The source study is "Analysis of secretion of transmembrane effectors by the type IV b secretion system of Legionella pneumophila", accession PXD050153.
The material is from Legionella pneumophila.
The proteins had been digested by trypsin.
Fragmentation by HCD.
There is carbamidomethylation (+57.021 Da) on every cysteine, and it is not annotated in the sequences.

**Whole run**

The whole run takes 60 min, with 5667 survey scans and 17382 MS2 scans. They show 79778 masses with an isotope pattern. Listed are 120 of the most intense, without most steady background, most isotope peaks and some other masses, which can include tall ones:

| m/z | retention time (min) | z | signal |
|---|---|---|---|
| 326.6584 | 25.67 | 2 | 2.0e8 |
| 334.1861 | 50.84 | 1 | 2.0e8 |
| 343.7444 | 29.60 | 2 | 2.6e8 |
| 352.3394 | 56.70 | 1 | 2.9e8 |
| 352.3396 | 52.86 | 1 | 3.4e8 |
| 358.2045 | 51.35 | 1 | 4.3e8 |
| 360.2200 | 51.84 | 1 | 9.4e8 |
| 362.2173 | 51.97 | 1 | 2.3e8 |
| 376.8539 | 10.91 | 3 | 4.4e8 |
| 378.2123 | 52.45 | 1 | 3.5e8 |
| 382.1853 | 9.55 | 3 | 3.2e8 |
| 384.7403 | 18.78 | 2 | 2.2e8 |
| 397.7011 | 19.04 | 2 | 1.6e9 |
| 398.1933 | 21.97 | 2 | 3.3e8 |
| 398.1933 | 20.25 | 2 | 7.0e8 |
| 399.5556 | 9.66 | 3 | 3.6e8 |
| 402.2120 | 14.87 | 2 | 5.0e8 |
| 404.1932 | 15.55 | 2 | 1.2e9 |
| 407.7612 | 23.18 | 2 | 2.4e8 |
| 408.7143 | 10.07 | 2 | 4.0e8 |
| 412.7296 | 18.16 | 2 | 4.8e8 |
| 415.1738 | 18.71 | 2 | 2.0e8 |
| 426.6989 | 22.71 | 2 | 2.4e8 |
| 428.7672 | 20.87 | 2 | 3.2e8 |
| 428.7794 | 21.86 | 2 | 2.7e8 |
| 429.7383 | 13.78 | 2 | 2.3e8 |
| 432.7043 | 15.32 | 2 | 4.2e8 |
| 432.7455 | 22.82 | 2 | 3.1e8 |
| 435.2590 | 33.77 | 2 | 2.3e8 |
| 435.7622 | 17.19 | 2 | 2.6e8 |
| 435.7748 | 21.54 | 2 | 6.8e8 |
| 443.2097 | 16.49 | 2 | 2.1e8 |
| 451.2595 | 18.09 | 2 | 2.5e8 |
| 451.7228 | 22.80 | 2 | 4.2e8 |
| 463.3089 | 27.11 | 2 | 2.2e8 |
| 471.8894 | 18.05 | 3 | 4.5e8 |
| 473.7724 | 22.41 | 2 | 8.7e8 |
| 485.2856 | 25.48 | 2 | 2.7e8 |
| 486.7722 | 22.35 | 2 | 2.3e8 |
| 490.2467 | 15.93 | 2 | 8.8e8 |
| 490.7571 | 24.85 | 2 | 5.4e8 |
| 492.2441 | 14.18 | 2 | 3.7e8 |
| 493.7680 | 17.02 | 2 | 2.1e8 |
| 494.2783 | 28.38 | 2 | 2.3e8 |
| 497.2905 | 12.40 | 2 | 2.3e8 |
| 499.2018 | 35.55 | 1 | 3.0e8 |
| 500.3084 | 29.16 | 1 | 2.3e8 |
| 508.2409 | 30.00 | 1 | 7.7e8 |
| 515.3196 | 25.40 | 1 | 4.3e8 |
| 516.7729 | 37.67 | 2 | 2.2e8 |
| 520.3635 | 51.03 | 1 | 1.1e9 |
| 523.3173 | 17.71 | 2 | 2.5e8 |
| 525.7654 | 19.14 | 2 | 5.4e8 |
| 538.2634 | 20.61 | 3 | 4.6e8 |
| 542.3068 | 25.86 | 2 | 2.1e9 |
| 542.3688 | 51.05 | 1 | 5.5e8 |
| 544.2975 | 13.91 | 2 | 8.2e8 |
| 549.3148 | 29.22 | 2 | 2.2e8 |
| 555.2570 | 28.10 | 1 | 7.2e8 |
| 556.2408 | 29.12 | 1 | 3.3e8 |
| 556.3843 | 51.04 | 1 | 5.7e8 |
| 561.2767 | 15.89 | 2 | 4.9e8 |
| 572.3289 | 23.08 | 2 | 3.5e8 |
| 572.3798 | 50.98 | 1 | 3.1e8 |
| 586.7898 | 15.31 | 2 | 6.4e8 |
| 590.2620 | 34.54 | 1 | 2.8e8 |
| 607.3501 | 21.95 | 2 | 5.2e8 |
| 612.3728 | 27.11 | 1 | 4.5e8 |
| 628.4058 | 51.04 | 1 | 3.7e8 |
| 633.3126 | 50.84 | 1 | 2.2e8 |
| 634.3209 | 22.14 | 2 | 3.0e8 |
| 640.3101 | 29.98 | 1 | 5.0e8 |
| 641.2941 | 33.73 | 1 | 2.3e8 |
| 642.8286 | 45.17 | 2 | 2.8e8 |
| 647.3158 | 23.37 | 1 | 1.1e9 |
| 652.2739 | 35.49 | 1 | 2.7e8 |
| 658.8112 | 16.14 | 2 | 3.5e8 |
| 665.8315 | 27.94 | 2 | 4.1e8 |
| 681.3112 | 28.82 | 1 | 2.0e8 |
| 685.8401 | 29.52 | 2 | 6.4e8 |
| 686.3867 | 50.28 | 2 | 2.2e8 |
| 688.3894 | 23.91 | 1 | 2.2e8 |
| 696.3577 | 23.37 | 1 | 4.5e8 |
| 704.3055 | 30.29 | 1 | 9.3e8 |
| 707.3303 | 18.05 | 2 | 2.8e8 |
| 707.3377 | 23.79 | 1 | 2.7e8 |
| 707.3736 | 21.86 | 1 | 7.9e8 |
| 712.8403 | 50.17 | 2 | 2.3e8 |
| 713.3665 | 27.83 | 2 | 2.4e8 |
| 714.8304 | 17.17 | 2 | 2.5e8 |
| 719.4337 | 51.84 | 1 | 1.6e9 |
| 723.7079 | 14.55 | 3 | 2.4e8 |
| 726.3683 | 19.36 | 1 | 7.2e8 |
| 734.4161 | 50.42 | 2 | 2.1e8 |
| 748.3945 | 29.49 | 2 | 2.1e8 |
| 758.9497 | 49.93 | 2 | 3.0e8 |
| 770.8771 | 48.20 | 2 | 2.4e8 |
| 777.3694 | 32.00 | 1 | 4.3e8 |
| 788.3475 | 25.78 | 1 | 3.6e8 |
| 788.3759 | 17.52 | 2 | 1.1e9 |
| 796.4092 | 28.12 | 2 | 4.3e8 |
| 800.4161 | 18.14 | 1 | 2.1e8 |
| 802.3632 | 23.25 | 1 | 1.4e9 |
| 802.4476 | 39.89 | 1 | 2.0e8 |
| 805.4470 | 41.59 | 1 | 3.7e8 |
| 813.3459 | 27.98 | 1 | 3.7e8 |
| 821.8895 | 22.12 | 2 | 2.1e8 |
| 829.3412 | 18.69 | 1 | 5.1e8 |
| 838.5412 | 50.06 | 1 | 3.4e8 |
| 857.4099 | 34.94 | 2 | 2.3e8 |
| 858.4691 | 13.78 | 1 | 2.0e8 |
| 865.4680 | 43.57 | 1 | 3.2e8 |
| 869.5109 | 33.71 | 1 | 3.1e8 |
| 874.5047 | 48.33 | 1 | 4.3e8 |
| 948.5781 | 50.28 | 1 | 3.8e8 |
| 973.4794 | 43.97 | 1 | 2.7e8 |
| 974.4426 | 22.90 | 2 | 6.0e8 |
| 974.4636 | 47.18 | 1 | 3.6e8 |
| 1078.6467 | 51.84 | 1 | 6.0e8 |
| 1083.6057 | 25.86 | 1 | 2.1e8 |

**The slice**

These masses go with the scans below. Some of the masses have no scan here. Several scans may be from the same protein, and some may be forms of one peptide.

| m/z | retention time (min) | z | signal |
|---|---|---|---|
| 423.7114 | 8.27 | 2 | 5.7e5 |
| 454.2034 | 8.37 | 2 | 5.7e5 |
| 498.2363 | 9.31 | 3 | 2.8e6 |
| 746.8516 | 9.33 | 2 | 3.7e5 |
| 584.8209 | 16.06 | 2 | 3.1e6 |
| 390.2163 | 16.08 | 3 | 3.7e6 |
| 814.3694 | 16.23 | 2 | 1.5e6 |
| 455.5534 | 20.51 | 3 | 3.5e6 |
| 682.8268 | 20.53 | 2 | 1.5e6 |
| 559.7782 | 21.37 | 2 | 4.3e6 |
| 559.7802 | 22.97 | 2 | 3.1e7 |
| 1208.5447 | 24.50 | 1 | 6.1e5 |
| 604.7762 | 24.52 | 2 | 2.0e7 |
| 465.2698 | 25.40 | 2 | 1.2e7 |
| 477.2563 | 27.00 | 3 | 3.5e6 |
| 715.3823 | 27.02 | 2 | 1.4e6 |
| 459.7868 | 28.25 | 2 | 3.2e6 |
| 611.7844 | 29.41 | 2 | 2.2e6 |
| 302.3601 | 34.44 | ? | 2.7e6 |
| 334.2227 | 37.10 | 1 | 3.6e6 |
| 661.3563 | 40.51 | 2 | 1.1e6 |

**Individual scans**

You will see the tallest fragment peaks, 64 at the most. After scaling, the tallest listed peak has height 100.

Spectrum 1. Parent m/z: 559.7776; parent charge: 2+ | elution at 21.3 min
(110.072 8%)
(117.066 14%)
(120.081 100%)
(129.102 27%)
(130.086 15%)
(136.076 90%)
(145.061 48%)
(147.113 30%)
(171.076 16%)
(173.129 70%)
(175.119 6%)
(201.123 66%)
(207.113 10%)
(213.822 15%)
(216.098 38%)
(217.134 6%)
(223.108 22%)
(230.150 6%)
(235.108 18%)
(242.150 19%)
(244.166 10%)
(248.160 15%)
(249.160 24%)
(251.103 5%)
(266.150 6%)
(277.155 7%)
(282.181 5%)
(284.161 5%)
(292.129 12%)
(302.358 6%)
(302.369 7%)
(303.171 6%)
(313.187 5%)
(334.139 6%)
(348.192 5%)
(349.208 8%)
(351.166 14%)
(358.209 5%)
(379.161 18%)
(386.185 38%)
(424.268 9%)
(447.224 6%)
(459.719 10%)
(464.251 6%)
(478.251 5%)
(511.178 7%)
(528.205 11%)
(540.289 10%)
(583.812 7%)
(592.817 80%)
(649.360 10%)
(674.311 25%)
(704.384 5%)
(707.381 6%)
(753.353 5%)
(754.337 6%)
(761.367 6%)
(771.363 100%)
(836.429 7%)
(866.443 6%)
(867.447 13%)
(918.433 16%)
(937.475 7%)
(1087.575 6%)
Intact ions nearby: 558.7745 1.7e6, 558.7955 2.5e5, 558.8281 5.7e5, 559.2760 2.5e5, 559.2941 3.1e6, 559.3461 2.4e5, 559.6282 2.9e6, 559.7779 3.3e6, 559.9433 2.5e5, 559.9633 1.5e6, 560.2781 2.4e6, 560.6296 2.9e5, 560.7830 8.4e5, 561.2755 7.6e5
Annotation: 120.08 -> imm F, 771.36 -> y7, 173.13 -> a2, 201.12 -> b2, 386.19 -> y7++, 147.11 -> y1, 129.10 -> y1-H2O, 674.31 -> y6, 918.43 -> y8, 130.09 -> y1-NH3, 528.21 -> internal PDSNN, 459.72 -> y8++, 244.17 -> y2, 754.34 -> y7-NH3, 358.21 -> y3, 753.35 -> y7-H2O, 348.19 -> b3
Putative peptide: SLFPDSNNPK - very high, 99%

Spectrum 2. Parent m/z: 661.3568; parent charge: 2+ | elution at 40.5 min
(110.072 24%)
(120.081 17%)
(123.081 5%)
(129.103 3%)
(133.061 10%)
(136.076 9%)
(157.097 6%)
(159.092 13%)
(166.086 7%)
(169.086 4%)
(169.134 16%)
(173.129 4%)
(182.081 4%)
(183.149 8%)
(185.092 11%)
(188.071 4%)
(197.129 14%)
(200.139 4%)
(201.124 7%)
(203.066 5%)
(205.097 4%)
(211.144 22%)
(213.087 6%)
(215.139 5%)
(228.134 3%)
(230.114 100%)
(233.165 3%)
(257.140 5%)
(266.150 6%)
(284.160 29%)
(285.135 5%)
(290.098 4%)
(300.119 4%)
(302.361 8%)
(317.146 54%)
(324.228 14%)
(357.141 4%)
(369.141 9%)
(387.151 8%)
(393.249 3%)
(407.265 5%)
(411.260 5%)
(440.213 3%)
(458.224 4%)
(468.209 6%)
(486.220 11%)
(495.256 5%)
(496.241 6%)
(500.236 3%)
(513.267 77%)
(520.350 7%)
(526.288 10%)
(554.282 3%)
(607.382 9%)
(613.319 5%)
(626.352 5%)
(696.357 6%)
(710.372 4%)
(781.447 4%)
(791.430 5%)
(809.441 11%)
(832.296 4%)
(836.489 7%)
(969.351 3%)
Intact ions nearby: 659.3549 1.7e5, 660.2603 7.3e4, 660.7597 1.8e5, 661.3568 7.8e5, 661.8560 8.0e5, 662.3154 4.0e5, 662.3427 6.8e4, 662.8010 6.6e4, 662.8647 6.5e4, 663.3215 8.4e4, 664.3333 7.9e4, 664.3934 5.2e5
Annotation: 230.11 -> y2, 513.27 -> y5, 317.15 -> y3, 284.16 -> internal SPV, 211.14 -> internal PL, 169.13 -> internal PV-CO, 197.13 -> internal PV, 324.23 -> internal PLI, 809.44 -> b8, 486.22 -> b5, 185.09 -> internal SP, 133.06 -> y1, 607.38 -> internal PLIPVS, 369.14 -> b4-H2O, 387.15 -> b4, 183.15 -> internal PL-CO, 836.49 -> y8, 520.35 -> internal PVPLI, 213.09 -> y2-NH3, 468.21 -> b5-H2O, 266.15 -> internal SPV-H2O, 696.36 -> b7, 157.10 -> internal SP-CO, 496.24 -> y5-NH3, 626.35 -> y6, 407.27 -> internal PVPL, 203.07 -> b2, 495.26 -> y5-H2O, 791.43 -> b8-H2O, 781.45 -> a8, 290.10 -> b3, 300.12 -> y3-NH3, 458.22 -> a5
Putative peptide: SDSPVPLIPVSPN - very high, 99%

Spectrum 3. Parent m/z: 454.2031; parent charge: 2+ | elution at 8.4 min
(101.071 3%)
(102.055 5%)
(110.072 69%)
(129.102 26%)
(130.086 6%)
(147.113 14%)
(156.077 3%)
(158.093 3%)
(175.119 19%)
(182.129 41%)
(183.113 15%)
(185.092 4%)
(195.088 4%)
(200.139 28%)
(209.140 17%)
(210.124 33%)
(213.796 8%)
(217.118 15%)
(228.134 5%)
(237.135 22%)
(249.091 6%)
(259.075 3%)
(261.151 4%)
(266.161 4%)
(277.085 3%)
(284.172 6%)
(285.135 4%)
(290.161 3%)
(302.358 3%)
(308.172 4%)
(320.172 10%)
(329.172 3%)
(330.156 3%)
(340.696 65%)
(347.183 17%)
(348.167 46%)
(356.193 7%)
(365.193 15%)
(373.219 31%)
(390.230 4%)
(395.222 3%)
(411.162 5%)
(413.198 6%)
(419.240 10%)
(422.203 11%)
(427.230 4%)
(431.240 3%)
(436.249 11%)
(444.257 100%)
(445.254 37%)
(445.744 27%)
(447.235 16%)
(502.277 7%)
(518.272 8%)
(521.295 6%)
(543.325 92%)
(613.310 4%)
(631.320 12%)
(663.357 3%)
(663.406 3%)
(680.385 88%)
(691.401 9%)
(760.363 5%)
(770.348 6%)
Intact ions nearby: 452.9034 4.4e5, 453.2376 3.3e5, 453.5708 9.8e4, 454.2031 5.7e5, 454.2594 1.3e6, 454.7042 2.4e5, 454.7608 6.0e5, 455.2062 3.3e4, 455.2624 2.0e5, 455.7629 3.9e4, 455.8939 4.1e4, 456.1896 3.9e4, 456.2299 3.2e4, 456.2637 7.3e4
Annotation: 110.07 -> imm H, 129.10 -> y1-H2O, 147.11 -> y1, 631.32 -> y5, 422.20 -> p-CH4SO++, 502.28 -> y4, 284.17 -> y2, 130.09 -> y1-NH3, 249.09 -> a2, 760.36 -> y6, 102.06 -> imm E, 266.16 -> y2-H2O, 613.31 -> y5-H2O, 277.09 -> b2, 259.08 -> b2-H2O, 431.24 -> y3
Putative peptide: M(ox)EEAFHK - high, 90%
Probably mixed in: QVHVAPTR (2+), giving 175.12 -> y1, 228.13 -> b2, 365.19 -> b3, 373.22 -> y3, 444.26 -> y4, 543.33 -> y5, 680.39 -> y6

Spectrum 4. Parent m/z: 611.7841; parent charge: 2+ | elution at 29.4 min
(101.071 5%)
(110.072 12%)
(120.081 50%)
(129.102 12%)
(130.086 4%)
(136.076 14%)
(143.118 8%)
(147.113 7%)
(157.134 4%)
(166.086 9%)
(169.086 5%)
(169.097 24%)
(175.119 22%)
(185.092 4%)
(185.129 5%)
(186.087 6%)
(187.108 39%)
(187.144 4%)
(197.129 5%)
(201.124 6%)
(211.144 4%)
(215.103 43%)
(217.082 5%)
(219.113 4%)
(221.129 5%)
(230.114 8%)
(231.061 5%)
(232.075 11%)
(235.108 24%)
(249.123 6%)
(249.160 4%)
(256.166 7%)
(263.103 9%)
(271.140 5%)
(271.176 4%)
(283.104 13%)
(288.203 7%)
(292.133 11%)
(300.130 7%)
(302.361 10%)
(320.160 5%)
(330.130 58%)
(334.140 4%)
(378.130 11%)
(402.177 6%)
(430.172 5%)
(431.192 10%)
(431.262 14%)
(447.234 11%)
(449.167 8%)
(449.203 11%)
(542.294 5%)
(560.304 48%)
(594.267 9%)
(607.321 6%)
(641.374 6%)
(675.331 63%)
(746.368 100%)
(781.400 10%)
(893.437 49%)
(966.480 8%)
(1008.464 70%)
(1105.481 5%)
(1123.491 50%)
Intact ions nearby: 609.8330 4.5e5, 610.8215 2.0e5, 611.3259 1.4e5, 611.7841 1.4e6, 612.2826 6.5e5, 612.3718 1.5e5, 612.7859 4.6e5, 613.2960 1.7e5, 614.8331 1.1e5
Annotation: 746.37 -> y6, 1008.46 -> y8, 675.33 -> y5, 330.13 -> b3, 120.08 -> imm F, 1123.49 -> y9, 893.44 -> y7, 560.30 -> y4, 215.10 -> b2, 187.11 -> a2, 235.11 -> internal DF-CO, 175.12 -> y1, 431.26 -> y3, 378.13 -> internal DDF, 263.10 -> internal DF, 449.17 -> internal DDFA, 288.20 -> y2, 231.06 -> internal DD, 1105.48 -> y9-H2O, 542.29 -> y4-H2O, 271.18 -> y2-NH3, 219.11 -> internal FA, 334.14 -> internal DFA
Putative peptide: VDDFADEE(me)LR - high, 85%

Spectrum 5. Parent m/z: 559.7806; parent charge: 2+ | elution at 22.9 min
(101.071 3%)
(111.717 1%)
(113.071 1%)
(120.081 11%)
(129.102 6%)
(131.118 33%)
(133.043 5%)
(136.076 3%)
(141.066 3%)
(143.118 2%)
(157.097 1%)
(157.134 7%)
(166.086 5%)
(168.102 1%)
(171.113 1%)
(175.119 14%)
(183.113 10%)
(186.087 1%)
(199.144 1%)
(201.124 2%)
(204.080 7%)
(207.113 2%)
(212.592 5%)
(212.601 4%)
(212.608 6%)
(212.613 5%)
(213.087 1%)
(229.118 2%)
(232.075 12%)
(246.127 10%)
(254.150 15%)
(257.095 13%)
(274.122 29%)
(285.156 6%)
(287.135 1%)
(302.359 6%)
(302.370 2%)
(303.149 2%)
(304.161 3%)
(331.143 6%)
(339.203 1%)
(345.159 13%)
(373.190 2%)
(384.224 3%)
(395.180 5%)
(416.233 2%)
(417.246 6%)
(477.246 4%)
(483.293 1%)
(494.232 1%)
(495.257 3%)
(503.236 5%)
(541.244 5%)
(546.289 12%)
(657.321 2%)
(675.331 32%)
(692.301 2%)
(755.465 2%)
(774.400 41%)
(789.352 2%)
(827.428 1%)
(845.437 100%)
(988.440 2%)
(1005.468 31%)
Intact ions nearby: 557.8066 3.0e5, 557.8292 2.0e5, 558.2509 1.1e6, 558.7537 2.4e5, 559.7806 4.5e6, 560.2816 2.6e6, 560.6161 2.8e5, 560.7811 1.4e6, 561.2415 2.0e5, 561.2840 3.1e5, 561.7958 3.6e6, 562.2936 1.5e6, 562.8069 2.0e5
Annotation: 845.44 -> y7, 774.40 -> y6, 675.33 -> y5, 1005.47 -> y8, 274.12 -> b2, 175.12 -> y1, 345.16 -> b3, 546.29 -> y4, 232.08 -> internal CA, 246.13 -> a2, 204.08 -> internal CA-CO, 417.25 -> y3, 331.14 -> internal CAV, 133.04 -> imm C(cam), 503.24 -> y8++, 304.16 -> y2, 229.12 -> internal VE, 143.12 -> internal AV-CO, 657.32 -> y5-H2O, 201.12 -> internal VE-CO, 988.44 -> y8-NH3, 494.23 -> y8-H2O++, 287.14 -> y2-NH3, 171.11 -> internal AV, 827.43 -> y7-H2O
Putative peptide: ICAVEELER - very high, 99%

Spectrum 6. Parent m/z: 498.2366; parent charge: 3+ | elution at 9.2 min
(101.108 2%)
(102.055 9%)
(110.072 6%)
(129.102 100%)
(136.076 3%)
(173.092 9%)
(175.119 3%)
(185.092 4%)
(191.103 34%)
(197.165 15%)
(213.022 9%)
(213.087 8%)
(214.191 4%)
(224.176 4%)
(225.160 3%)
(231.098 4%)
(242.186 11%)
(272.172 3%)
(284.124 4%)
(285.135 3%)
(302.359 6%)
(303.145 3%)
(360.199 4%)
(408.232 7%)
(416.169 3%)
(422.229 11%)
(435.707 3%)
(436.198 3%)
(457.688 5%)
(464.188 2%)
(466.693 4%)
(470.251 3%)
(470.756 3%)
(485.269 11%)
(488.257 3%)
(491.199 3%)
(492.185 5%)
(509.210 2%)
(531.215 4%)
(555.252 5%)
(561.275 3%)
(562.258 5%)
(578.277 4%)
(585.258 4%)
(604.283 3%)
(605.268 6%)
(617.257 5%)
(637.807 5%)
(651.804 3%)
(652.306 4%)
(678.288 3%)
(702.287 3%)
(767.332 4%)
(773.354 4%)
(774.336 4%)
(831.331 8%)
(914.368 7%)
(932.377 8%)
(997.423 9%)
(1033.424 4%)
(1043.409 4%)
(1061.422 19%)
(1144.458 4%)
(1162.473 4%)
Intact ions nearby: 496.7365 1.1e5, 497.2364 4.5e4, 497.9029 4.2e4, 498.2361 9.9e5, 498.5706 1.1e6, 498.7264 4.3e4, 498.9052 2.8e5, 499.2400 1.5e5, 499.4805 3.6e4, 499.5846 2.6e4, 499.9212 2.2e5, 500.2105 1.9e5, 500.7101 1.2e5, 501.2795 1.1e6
Annotation: 191.10 -> y2, 242.19 -> b2, 102.06 -> imm E, 173.09 -> y2-H2O, 617.26 -> y11-H2O++, 224.18 -> b2-H2O, 578.28 -> b10-H2O++, 214.19 -> a2, 652.31 -> b11++ isotope, 651.80 -> b11++, 225.16 -> b2-NH3, 101.11 -> a1
Putative peptide: KIPARDDM(ox)ETETA - low, 60%

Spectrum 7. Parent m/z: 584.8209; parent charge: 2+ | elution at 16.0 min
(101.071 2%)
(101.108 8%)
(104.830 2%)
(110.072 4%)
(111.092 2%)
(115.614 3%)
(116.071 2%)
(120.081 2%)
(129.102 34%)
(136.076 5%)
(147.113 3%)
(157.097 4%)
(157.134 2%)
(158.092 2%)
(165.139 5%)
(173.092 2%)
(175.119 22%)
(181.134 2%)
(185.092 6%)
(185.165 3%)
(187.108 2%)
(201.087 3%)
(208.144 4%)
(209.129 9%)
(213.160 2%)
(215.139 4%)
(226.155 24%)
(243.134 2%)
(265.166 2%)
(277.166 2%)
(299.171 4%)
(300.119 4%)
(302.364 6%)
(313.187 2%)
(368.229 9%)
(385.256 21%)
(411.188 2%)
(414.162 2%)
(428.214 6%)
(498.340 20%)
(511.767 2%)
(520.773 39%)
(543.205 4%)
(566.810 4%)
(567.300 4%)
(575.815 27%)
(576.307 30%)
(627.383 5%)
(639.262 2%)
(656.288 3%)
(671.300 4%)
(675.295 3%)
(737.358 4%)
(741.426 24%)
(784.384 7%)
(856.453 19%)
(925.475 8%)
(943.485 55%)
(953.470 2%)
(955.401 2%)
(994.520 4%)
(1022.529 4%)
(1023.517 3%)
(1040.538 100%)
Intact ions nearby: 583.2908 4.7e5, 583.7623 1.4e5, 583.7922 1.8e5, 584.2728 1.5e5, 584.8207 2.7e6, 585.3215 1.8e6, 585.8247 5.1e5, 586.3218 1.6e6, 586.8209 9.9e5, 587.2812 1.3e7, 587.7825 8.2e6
Annotation: 1040.54 -> y9, 943.49 -> y8, 520.77 -> y9++, 576.31 -> p-NH3++, 575.82 -> p-H2O++, 741.43 -> y6, 226.16 -> b2, 175.12 -> y1, 385.26 -> y3, 498.34 -> y4, 856.45 -> y7, 209.13 -> b2-NH3, 368.23 -> y3-NH3, 925.48 -> y8-H2O, 101.11 -> a1, 784.38 -> b7, 185.09 -> internal PS, 428.21 -> b4, 627.38 -> y5, 215.14 -> internal EL-CO, 671.30 -> b6, 1022.53 -> y9-H2O, 157.10 -> internal PS-CO, 300.12 -> internal PSD, 994.52 -> b9, 208.14 -> b2-H2O, 543.21 -> internal PSDNE, 656.29 -> internal PSDNEL, 1023.52 -> y9-NH3, 158.09 -> y1-NH3, 243.13 -> internal EL, 414.16 -> internal PSDN, 511.77 -> y9-H2O++, 313.19 -> b3, 411.19 -> b4-NH3
Putative peptide: KPSDNELPIR - very high, 99%

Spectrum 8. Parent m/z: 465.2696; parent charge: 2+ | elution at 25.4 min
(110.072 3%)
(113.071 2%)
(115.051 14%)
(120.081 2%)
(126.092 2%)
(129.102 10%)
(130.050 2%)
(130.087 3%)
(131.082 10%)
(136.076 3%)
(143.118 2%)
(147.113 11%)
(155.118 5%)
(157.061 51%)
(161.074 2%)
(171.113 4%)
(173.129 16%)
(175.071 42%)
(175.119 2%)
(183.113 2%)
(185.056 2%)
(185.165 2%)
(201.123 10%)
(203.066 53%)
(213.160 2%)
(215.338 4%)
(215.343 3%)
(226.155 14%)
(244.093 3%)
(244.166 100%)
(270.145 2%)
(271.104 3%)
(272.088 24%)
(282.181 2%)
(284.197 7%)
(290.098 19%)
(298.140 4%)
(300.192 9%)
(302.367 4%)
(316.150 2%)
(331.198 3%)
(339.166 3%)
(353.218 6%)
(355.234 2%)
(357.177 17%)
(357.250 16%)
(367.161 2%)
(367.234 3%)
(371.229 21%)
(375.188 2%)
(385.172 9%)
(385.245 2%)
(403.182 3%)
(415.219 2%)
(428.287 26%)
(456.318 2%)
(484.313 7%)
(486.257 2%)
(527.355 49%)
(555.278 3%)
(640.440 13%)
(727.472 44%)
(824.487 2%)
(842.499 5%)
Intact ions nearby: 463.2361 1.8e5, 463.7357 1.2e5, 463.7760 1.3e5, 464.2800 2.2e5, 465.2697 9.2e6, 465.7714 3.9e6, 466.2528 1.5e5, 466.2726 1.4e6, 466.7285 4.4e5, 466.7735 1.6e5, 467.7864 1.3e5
Annotation: 244.17 -> y2, 203.07 -> b2, 527.36 -> y5, 727.47 -> y7, 175.07 -> a2, 428.29 -> y4, 272.09 -> b3-H2O, 371.23 -> internal SLVA, 290.10 -> b3, 357.25 -> y3, 173.13 -> internal SL-CO, 226.16 -> y2-H2O, 640.44 -> y6, 147.11 -> y1, 129.10 -> y1-H2O, 201.12 -> internal SL, 385.17 -> b4-H2O, 300.19 -> internal SLV, 284.20 -> internal LVA, 842.50 -> y8, 171.11 -> internal VA, 298.14 -> internal DSL-H2O, 403.18 -> b4, 130.09 -> y1-NH3, 555.28 -> b6-H2O, 355.23 -> y7-H2O++, 282.18 -> internal ALP, 375.19 -> a4, 183.11 -> internal SL-H2O, 185.06 -> b2-H2O, 213.16 -> internal LV, 143.12 -> internal VA-CO, 185.17 -> internal LV-CO, 316.15 -> internal DSL, 415.22 -> internal DSLV, 824.49 -> y8-H2O
Putative peptide: SDSLVALPK - very high, 99%

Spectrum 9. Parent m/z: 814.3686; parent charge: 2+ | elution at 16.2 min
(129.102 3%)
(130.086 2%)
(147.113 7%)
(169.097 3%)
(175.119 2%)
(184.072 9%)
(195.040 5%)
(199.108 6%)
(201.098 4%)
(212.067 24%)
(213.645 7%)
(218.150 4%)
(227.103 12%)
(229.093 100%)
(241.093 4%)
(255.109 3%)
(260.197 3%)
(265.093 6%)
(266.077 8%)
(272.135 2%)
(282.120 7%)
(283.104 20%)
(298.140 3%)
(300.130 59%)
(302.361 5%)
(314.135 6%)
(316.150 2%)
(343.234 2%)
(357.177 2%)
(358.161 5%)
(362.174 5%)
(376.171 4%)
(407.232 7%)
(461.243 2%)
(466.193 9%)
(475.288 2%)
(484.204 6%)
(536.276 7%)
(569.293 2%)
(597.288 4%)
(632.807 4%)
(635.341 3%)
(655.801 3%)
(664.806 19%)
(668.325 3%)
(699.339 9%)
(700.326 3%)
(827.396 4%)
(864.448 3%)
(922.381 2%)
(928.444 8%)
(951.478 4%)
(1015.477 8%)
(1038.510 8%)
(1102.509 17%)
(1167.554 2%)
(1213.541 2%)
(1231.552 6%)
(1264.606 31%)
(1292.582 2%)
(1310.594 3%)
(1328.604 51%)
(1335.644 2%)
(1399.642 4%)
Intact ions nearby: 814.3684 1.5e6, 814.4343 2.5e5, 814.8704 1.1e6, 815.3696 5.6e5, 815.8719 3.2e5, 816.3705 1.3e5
Annotation: 229.09 -> b2, 300.13 -> b3, 1328.60 -> y11, 1264.61 -> y11-CH4SO, 212.07 -> b2-NH3, 283.10 -> b3-NH3, 664.81 -> y11++, 1102.51 -> y9, 227.10 -> internal PE, 699.34 -> y5, 1015.48 -> y8, 928.44 -> y7, 1038.51 -> y9-CH4SO, 536.28 -> y4, 407.23 -> y3, 147.11 -> y1, 282.12 -> b3-H2O, 1231.55 -> y10, 314.14 -> internal PES, 199.11 -> internal PE-CO, 1399.64 -> y12, 632.81 -> y11-CH4SO++, 201.10 -> a2, 951.48 -> y8-CH4SO, 827.40 -> y6, 700.33 -> y12++, 1310.59 -> y11-H2O, 655.80 -> y11-H2O++, 260.20 -> y2, 635.34 -> y5-CH4SO, 129.10 -> y1-H2O, 169.10 -> internal AP, 864.45 -> y7-CH4SO, 298.14 -> internal APE, 668.33 -> y12-CH4SO++, 272.14 -> a3, 1335.64 -> y12-CH4SO, 130.09 -> y1-NH3, 1213.54 -> y10-H2O, 1167.55 -> y10-CH4SO, 343.23 -> y3-CH4SO
Putative peptide: NNAPESSTQYEM(ox)LK - very high, 99%

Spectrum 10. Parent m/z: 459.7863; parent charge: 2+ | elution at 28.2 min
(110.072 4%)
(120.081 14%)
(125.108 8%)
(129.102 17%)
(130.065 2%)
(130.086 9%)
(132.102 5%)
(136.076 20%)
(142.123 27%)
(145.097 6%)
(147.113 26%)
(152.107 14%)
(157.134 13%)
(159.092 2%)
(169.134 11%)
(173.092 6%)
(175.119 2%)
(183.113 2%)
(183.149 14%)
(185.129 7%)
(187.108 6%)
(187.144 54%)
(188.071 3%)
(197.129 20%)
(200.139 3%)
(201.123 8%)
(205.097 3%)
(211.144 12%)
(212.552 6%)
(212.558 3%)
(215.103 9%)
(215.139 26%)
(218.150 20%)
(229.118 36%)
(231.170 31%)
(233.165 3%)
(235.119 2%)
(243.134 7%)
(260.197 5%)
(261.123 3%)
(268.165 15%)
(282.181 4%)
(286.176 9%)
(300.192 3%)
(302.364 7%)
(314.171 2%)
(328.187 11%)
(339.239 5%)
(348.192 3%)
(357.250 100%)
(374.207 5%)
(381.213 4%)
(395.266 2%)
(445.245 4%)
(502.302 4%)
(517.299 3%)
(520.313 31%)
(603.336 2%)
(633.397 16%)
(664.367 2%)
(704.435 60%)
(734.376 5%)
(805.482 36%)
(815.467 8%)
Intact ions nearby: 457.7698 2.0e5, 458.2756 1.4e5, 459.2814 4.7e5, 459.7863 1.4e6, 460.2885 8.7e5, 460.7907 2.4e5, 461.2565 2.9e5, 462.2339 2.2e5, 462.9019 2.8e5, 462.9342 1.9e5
Annotation: 357.25 -> y3, 704.44 -> y6, 187.14 -> a2, 805.48 -> y7, 520.31 -> y4, 147.11 -> y1, 215.14 -> b2, 136.08 -> imm Y, 197.13 -> b2-H2O, 129.10 -> y1-H2O, 633.40 -> y5, 268.17 -> b3-H2O, 183.15 -> internal PI-CO, 157.13 -> internal AL-CO, 211.14 -> internal PI, 130.09 -> y1-NH3, 286.18 -> b3, 185.13 -> internal AL, 173.09 -> internal TA, 145.10 -> internal TA-CO, 260.20 -> y2, 339.24 -> y3-H2O, 374.21 -> internal LYP, 445.25 -> internal ALYP, 502.30 -> y4-H2O, 261.12 -> internal YP, 348.19 -> internal ALY
Putative peptide: LTALYPIK - very high, 99%

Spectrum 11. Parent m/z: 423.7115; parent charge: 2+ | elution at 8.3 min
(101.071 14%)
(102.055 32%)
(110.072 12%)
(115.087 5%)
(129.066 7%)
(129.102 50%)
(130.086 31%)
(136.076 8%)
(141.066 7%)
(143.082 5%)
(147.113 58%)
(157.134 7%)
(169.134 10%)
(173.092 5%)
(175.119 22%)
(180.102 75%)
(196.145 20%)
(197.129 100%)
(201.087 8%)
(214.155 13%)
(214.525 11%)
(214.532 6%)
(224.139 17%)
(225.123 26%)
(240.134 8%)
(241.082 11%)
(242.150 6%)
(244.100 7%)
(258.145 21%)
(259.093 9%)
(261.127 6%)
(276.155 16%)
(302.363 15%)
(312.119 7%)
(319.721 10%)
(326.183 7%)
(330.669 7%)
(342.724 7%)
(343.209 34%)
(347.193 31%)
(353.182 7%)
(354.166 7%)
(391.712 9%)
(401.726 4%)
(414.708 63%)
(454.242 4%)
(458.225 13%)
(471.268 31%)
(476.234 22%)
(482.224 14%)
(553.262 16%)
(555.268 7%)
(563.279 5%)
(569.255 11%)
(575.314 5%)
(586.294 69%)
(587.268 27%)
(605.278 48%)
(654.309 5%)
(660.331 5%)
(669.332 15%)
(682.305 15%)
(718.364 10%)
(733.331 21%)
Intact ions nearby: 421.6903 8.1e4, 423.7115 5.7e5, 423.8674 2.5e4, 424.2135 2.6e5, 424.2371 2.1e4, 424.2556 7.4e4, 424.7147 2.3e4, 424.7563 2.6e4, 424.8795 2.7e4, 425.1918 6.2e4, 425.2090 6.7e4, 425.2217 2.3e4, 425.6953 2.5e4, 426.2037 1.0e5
Annotation: 414.71 -> p-H2O++, 147.11 -> y1, 129.10 -> y1-H2O, 605.28 -> y5, 102.06 -> imm E, 347.19 -> y3, 130.09 -> y1-NH3, 587.27 -> y5-H2O, 225.12 -> b2-NH3, 476.23 -> y4, 258.15 -> y2-H2O, 224.14 -> b2-H2O, 553.26 -> b5-H2O, 276.16 -> y2, 682.31 -> b6-H2O, 482.22 -> b4-H2O, 101.07 -> a1, 214.16 -> a2, 458.23 -> y4-H2O, 241.08 -> internal EE-H2O, 718.36 -> y6, 259.09 -> internal EE, 201.09 -> internal EA, 354.17 -> b3-NH3, 353.18 -> b3-H2O, 242.15 -> b2, 173.09 -> internal EA-CO
Putative peptide: QLEEAEK - high, 90%

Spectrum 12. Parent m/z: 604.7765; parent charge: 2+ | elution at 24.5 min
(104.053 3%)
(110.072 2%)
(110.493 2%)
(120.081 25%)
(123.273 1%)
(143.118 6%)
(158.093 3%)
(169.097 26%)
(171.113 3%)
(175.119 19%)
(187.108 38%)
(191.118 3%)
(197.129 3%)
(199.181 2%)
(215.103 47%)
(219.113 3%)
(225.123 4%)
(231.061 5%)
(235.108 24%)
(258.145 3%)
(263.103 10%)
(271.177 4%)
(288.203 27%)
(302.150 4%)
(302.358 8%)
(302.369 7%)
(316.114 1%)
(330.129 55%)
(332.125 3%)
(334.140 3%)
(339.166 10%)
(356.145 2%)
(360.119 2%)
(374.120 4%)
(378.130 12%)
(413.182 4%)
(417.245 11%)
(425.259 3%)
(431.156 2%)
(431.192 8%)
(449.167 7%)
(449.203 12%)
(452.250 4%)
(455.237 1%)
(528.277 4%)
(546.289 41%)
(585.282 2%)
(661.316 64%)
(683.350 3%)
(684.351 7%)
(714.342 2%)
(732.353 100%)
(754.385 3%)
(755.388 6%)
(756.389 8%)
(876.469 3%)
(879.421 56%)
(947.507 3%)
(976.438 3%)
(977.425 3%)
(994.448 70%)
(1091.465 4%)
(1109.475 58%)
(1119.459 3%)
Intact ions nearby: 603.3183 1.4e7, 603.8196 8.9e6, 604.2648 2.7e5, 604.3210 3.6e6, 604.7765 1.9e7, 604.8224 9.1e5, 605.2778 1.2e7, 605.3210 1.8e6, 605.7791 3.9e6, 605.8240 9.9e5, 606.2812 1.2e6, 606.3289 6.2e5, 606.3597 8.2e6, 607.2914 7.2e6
Compared with scan 4, the neutral mass is about 14.02 Da lighter. Shared peaks include scan 4's b2, b3, y1 and y2. Moved by the same mass: that scan's y3 to 417.25, y4 to 546.29, y5 to 661.32, y6 to 732.35, y7 to 879.42.
Annotation: 732.35 -> y6, 994.45 -> y8, 661.32 -> y5, 1109.48 -> y9, 879.42 -> y7, 330.13 -> b3, 215.10 -> b2, 546.29 -> y4, 187.11 -> a2, 288.20 -> y2, 120.08 -> imm F, 235.11 -> internal DF-CO, 175.12 -> y1, 378.13 -> internal DDF, 417.25 -> y3, 263.10 -> internal DF, 449.17 -> internal DDFA, 231.06 -> internal DD, 528.28 -> y4-H2O, 1091.47 -> y9-H2O, 271.18 -> y2-NH3, 374.12 -> internal DEE, 219.11 -> internal FA, 334.14 -> internal DFA, 158.09 -> y1-NH3, 977.43 -> y8-NH3, 191.12 -> internal FA-CO, 976.44 -> y8-H2O, 714.34 -> y6-H2O, 316.11 -> internal ADE
Putative peptide: VDDFADEELR - very high, 99%

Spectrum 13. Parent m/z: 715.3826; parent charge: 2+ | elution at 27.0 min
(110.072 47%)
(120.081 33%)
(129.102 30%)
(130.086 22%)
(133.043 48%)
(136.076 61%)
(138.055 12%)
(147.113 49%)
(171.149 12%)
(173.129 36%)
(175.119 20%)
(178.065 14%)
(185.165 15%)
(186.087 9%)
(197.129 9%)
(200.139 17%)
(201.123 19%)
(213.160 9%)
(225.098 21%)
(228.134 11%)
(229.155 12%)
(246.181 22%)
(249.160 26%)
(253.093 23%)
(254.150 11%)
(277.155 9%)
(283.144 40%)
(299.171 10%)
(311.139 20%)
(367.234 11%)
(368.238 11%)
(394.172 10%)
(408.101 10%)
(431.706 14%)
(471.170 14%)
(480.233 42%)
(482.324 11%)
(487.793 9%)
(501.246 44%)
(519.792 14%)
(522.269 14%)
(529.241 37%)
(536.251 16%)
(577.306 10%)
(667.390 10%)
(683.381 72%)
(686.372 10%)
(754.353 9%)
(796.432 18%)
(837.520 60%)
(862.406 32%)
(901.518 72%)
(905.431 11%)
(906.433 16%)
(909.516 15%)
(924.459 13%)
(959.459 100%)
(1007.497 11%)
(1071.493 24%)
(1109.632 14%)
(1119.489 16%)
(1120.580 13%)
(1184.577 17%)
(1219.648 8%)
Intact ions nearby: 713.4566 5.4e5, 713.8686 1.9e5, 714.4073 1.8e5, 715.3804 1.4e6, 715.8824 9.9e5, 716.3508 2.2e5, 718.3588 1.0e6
Annotation: 901.52 -> y8, 683.38 -> p-CH4SO++, 136.08 -> imm Y, 837.52 -> y8-CH4SO, 147.11 -> y1, 110.07 -> imm H, 501.25 -> a4, 529.24 -> b4, 129.10 -> y1-H2O, 249.16 -> a2, 1071.49 -> b9, 246.18 -> y2, 130.09 -> y1-NH3, 1184.58 -> b10, 536.25 -> b9++, 519.79 -> y9++, 1120.58 -> b10-CH4SO, 924.46 -> b8, 229.16 -> y2-NH3, 1007.50 -> b9-CH4SO, 577.31 -> y10++, 299.17 -> internal QLG, 277.16 -> b2, 487.79 -> y9-CH4SO++, 754.35 -> b6, 1219.65 -> b11-CH4SO
Putative peptide: YLDHPQLGM(ox)LVK - very high, 99%

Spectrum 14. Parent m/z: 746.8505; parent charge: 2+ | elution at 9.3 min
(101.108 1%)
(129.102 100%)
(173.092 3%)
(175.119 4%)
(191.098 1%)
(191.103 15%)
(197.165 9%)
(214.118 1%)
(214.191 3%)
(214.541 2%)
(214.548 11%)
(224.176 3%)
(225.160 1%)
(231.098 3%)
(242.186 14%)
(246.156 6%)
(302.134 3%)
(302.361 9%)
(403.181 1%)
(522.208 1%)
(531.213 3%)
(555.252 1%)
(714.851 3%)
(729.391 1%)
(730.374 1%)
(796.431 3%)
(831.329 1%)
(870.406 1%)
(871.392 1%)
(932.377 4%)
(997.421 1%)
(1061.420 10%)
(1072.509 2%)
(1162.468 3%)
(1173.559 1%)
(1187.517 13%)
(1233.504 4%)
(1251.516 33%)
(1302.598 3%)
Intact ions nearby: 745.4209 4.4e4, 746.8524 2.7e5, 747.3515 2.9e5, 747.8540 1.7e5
Annotation: 1251.52 -> y11, 191.10 -> y2, 242.19 -> b2, 1187.52 -> y11-CH4SO, 1233.50 -> y11-H2O, 714.85 -> p-CH4SO++, 302.13 -> y3-H2O, 224.18 -> b2-H2O, 214.19 -> a2, 1302.60 -> b11, 796.43 -> b7, 173.09 -> y2-H2O, 1072.51 -> b9, 225.16 -> b2-NH3, 555.25 -> internal PARDD, 1173.56 -> b10, 101.11 -> a1, 403.18 -> y4-H2O
Putative peptide: KIPARDDM(ox)ETETA - high, 90%

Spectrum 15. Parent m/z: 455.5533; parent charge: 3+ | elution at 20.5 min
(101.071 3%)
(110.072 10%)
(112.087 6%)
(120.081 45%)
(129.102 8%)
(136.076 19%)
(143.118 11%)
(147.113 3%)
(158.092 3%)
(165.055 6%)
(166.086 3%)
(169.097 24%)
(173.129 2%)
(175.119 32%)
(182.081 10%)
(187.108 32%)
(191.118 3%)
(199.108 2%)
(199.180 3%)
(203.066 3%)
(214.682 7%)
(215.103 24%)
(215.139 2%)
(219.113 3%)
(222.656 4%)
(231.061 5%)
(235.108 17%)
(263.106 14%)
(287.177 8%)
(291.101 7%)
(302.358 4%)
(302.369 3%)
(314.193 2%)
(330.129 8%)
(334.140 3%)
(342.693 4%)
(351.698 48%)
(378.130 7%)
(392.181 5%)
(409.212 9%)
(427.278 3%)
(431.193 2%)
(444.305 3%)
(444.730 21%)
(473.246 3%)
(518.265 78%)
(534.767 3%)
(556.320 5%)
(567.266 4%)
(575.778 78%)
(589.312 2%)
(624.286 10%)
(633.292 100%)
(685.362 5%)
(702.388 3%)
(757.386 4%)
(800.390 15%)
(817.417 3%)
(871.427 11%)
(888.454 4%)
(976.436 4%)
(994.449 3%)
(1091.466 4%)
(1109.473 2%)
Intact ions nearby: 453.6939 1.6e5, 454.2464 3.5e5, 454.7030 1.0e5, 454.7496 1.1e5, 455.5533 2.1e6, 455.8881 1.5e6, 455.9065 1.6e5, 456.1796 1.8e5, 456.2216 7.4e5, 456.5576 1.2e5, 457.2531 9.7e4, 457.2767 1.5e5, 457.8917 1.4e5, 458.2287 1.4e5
Compared with scan 12, the neutral mass is about 156.10 Da heavier. The peaks in common include scan 12's b2, b3 and y1. Shifted by that mass: that scan's y2 to 444.31 (y3 here), y4 to 702.39 (y5 here), y5 to 817.42 (y6 here), y6 to 888.45 (y7 here).
Annotation: 633.29 -> y10++, 575.78 -> y9++, 518.27 -> y8++, 351.70 -> y5++, 120.08 -> imm F, 187.11 -> a2, 175.12 -> y1, 215.10 -> b2, 444.73 -> y7++, 800.39 -> y6-NH3, 871.43 -> y7-NH3, 624.29 -> y10-H2O++, 409.21 -> y6++, 287.18 -> y4++, 330.13 -> b3, 378.13 -> internal DDF, 112.09 -> imm R-NH3, 231.06 -> internal DD, 685.36 -> y5-NH3, 556.32 -> y4-NH3, 222.66 -> y3++, 342.69 -> y5-H2O++, 567.27 -> y9-NH3++, 888.45 -> y7, 444.31 -> y3, 427.28 -> y3-NH3, 191.12 -> internal FA-CO, 817.42 -> y6, 702.39 -> y5, 334.14 -> internal DFA, 203.07 -> internal DD-CO, 158.09 -> y1-NH3, 219.11 -> internal FA, 314.19 -> y2-NH3
Putative peptide: VDDFADEELRR - very high, 99%

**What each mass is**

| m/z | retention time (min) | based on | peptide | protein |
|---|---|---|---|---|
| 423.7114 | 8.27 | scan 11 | QLEEAEK | Acyl-coenzyme A dehydrogenase (A0AAN5PXL8) |
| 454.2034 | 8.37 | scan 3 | M(ox)EEAFHK | Acyl-coenzyme A dehydrogenase (A0AAN5PXL8) |
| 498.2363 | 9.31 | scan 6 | KIPARDDM(ox)ETETA (uncertain) | Acyl-coenzyme A dehydrogenase (A0AAN5PXL8), if the peptide is right |
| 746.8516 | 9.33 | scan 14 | KIPARDDM(ox)ETETA | Acyl-coenzyme A dehydrogenase (A0AAN5PXL8) |
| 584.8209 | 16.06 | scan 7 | KPSDNELPIR | neuB |
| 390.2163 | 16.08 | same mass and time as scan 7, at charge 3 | KPSDNELPIR | neuB |
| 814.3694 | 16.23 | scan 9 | NNAPESSTQYEM(ox)LK | neuB |
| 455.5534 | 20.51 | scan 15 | VDDFADEELRR | Acyl-coenzyme A dehydrogenase (A0AAN5PXL8) |
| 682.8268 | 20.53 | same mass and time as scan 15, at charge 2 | VDDFADEELRR | Acyl-coenzyme A dehydrogenase (A0AAN5PXL8) |
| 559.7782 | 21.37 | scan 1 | SLFPDSNNPK | ladC |
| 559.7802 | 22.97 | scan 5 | ICAVEELER | Acyl-coenzyme A dehydrogenase (A0AAN5PXL8) |
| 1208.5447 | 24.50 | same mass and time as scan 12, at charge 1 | VDDFADEELR | Acyl-coenzyme A dehydrogenase (A0AAN5PXL8) |
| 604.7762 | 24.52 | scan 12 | VDDFADEELR | Acyl-coenzyme A dehydrogenase (A0AAN5PXL8) |
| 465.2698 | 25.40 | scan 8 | SDSLVALPK | CsiV family protein (A0A133X5N1) |
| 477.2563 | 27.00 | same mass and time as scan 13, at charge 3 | YLDHPQLGM(ox)LVK | CsiV family protein (A0A133X5N1) |
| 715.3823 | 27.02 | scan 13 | YLDHPQLGM(ox)LVK | CsiV family protein (A0A133X5N1) |
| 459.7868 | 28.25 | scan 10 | LTALYPIK | ladC |
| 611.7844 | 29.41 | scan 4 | VDDFADEE(me)LR | Acyl-coenzyme A dehydrogenase (A0AAN5PXL8) |
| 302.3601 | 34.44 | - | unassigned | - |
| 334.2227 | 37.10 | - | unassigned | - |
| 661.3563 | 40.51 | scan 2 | SDSPVPLIPVSPN | CsiV family protein (A0A133X5N1) |

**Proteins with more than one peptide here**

- Scans 1 and 10: 2 peptides of Adenylate cyclase (ladC, Q8RNM6). These scans cover residues 98-107 and 161-168 of its 483 residues.
- Scans 2, 8 and 13: 3 peptides of CsiV family protein (JBJ86_07870, A0A133X5N1). These scans cover residues 42-54, 106-114 and 167-178 of its 184 residues.
- Scans 3, 4, 5, 11, 12, 14 and 15: 6 peptides of Acyl-coenzyme A dehydrogenase (JBK99_01050, A0AAN5PXL8). These scans cover residues 728-743, 779-785, 793-803 and 816-828 of its 828 residues. Scan 6 may belong here too.
- Scans 7 and 9: 2 peptides of N,N'-diacetyllegionaminic acid synthase (neuB, Q5ZXH9). These scans cover residues 74-87 and 284-293 of its 356 residues.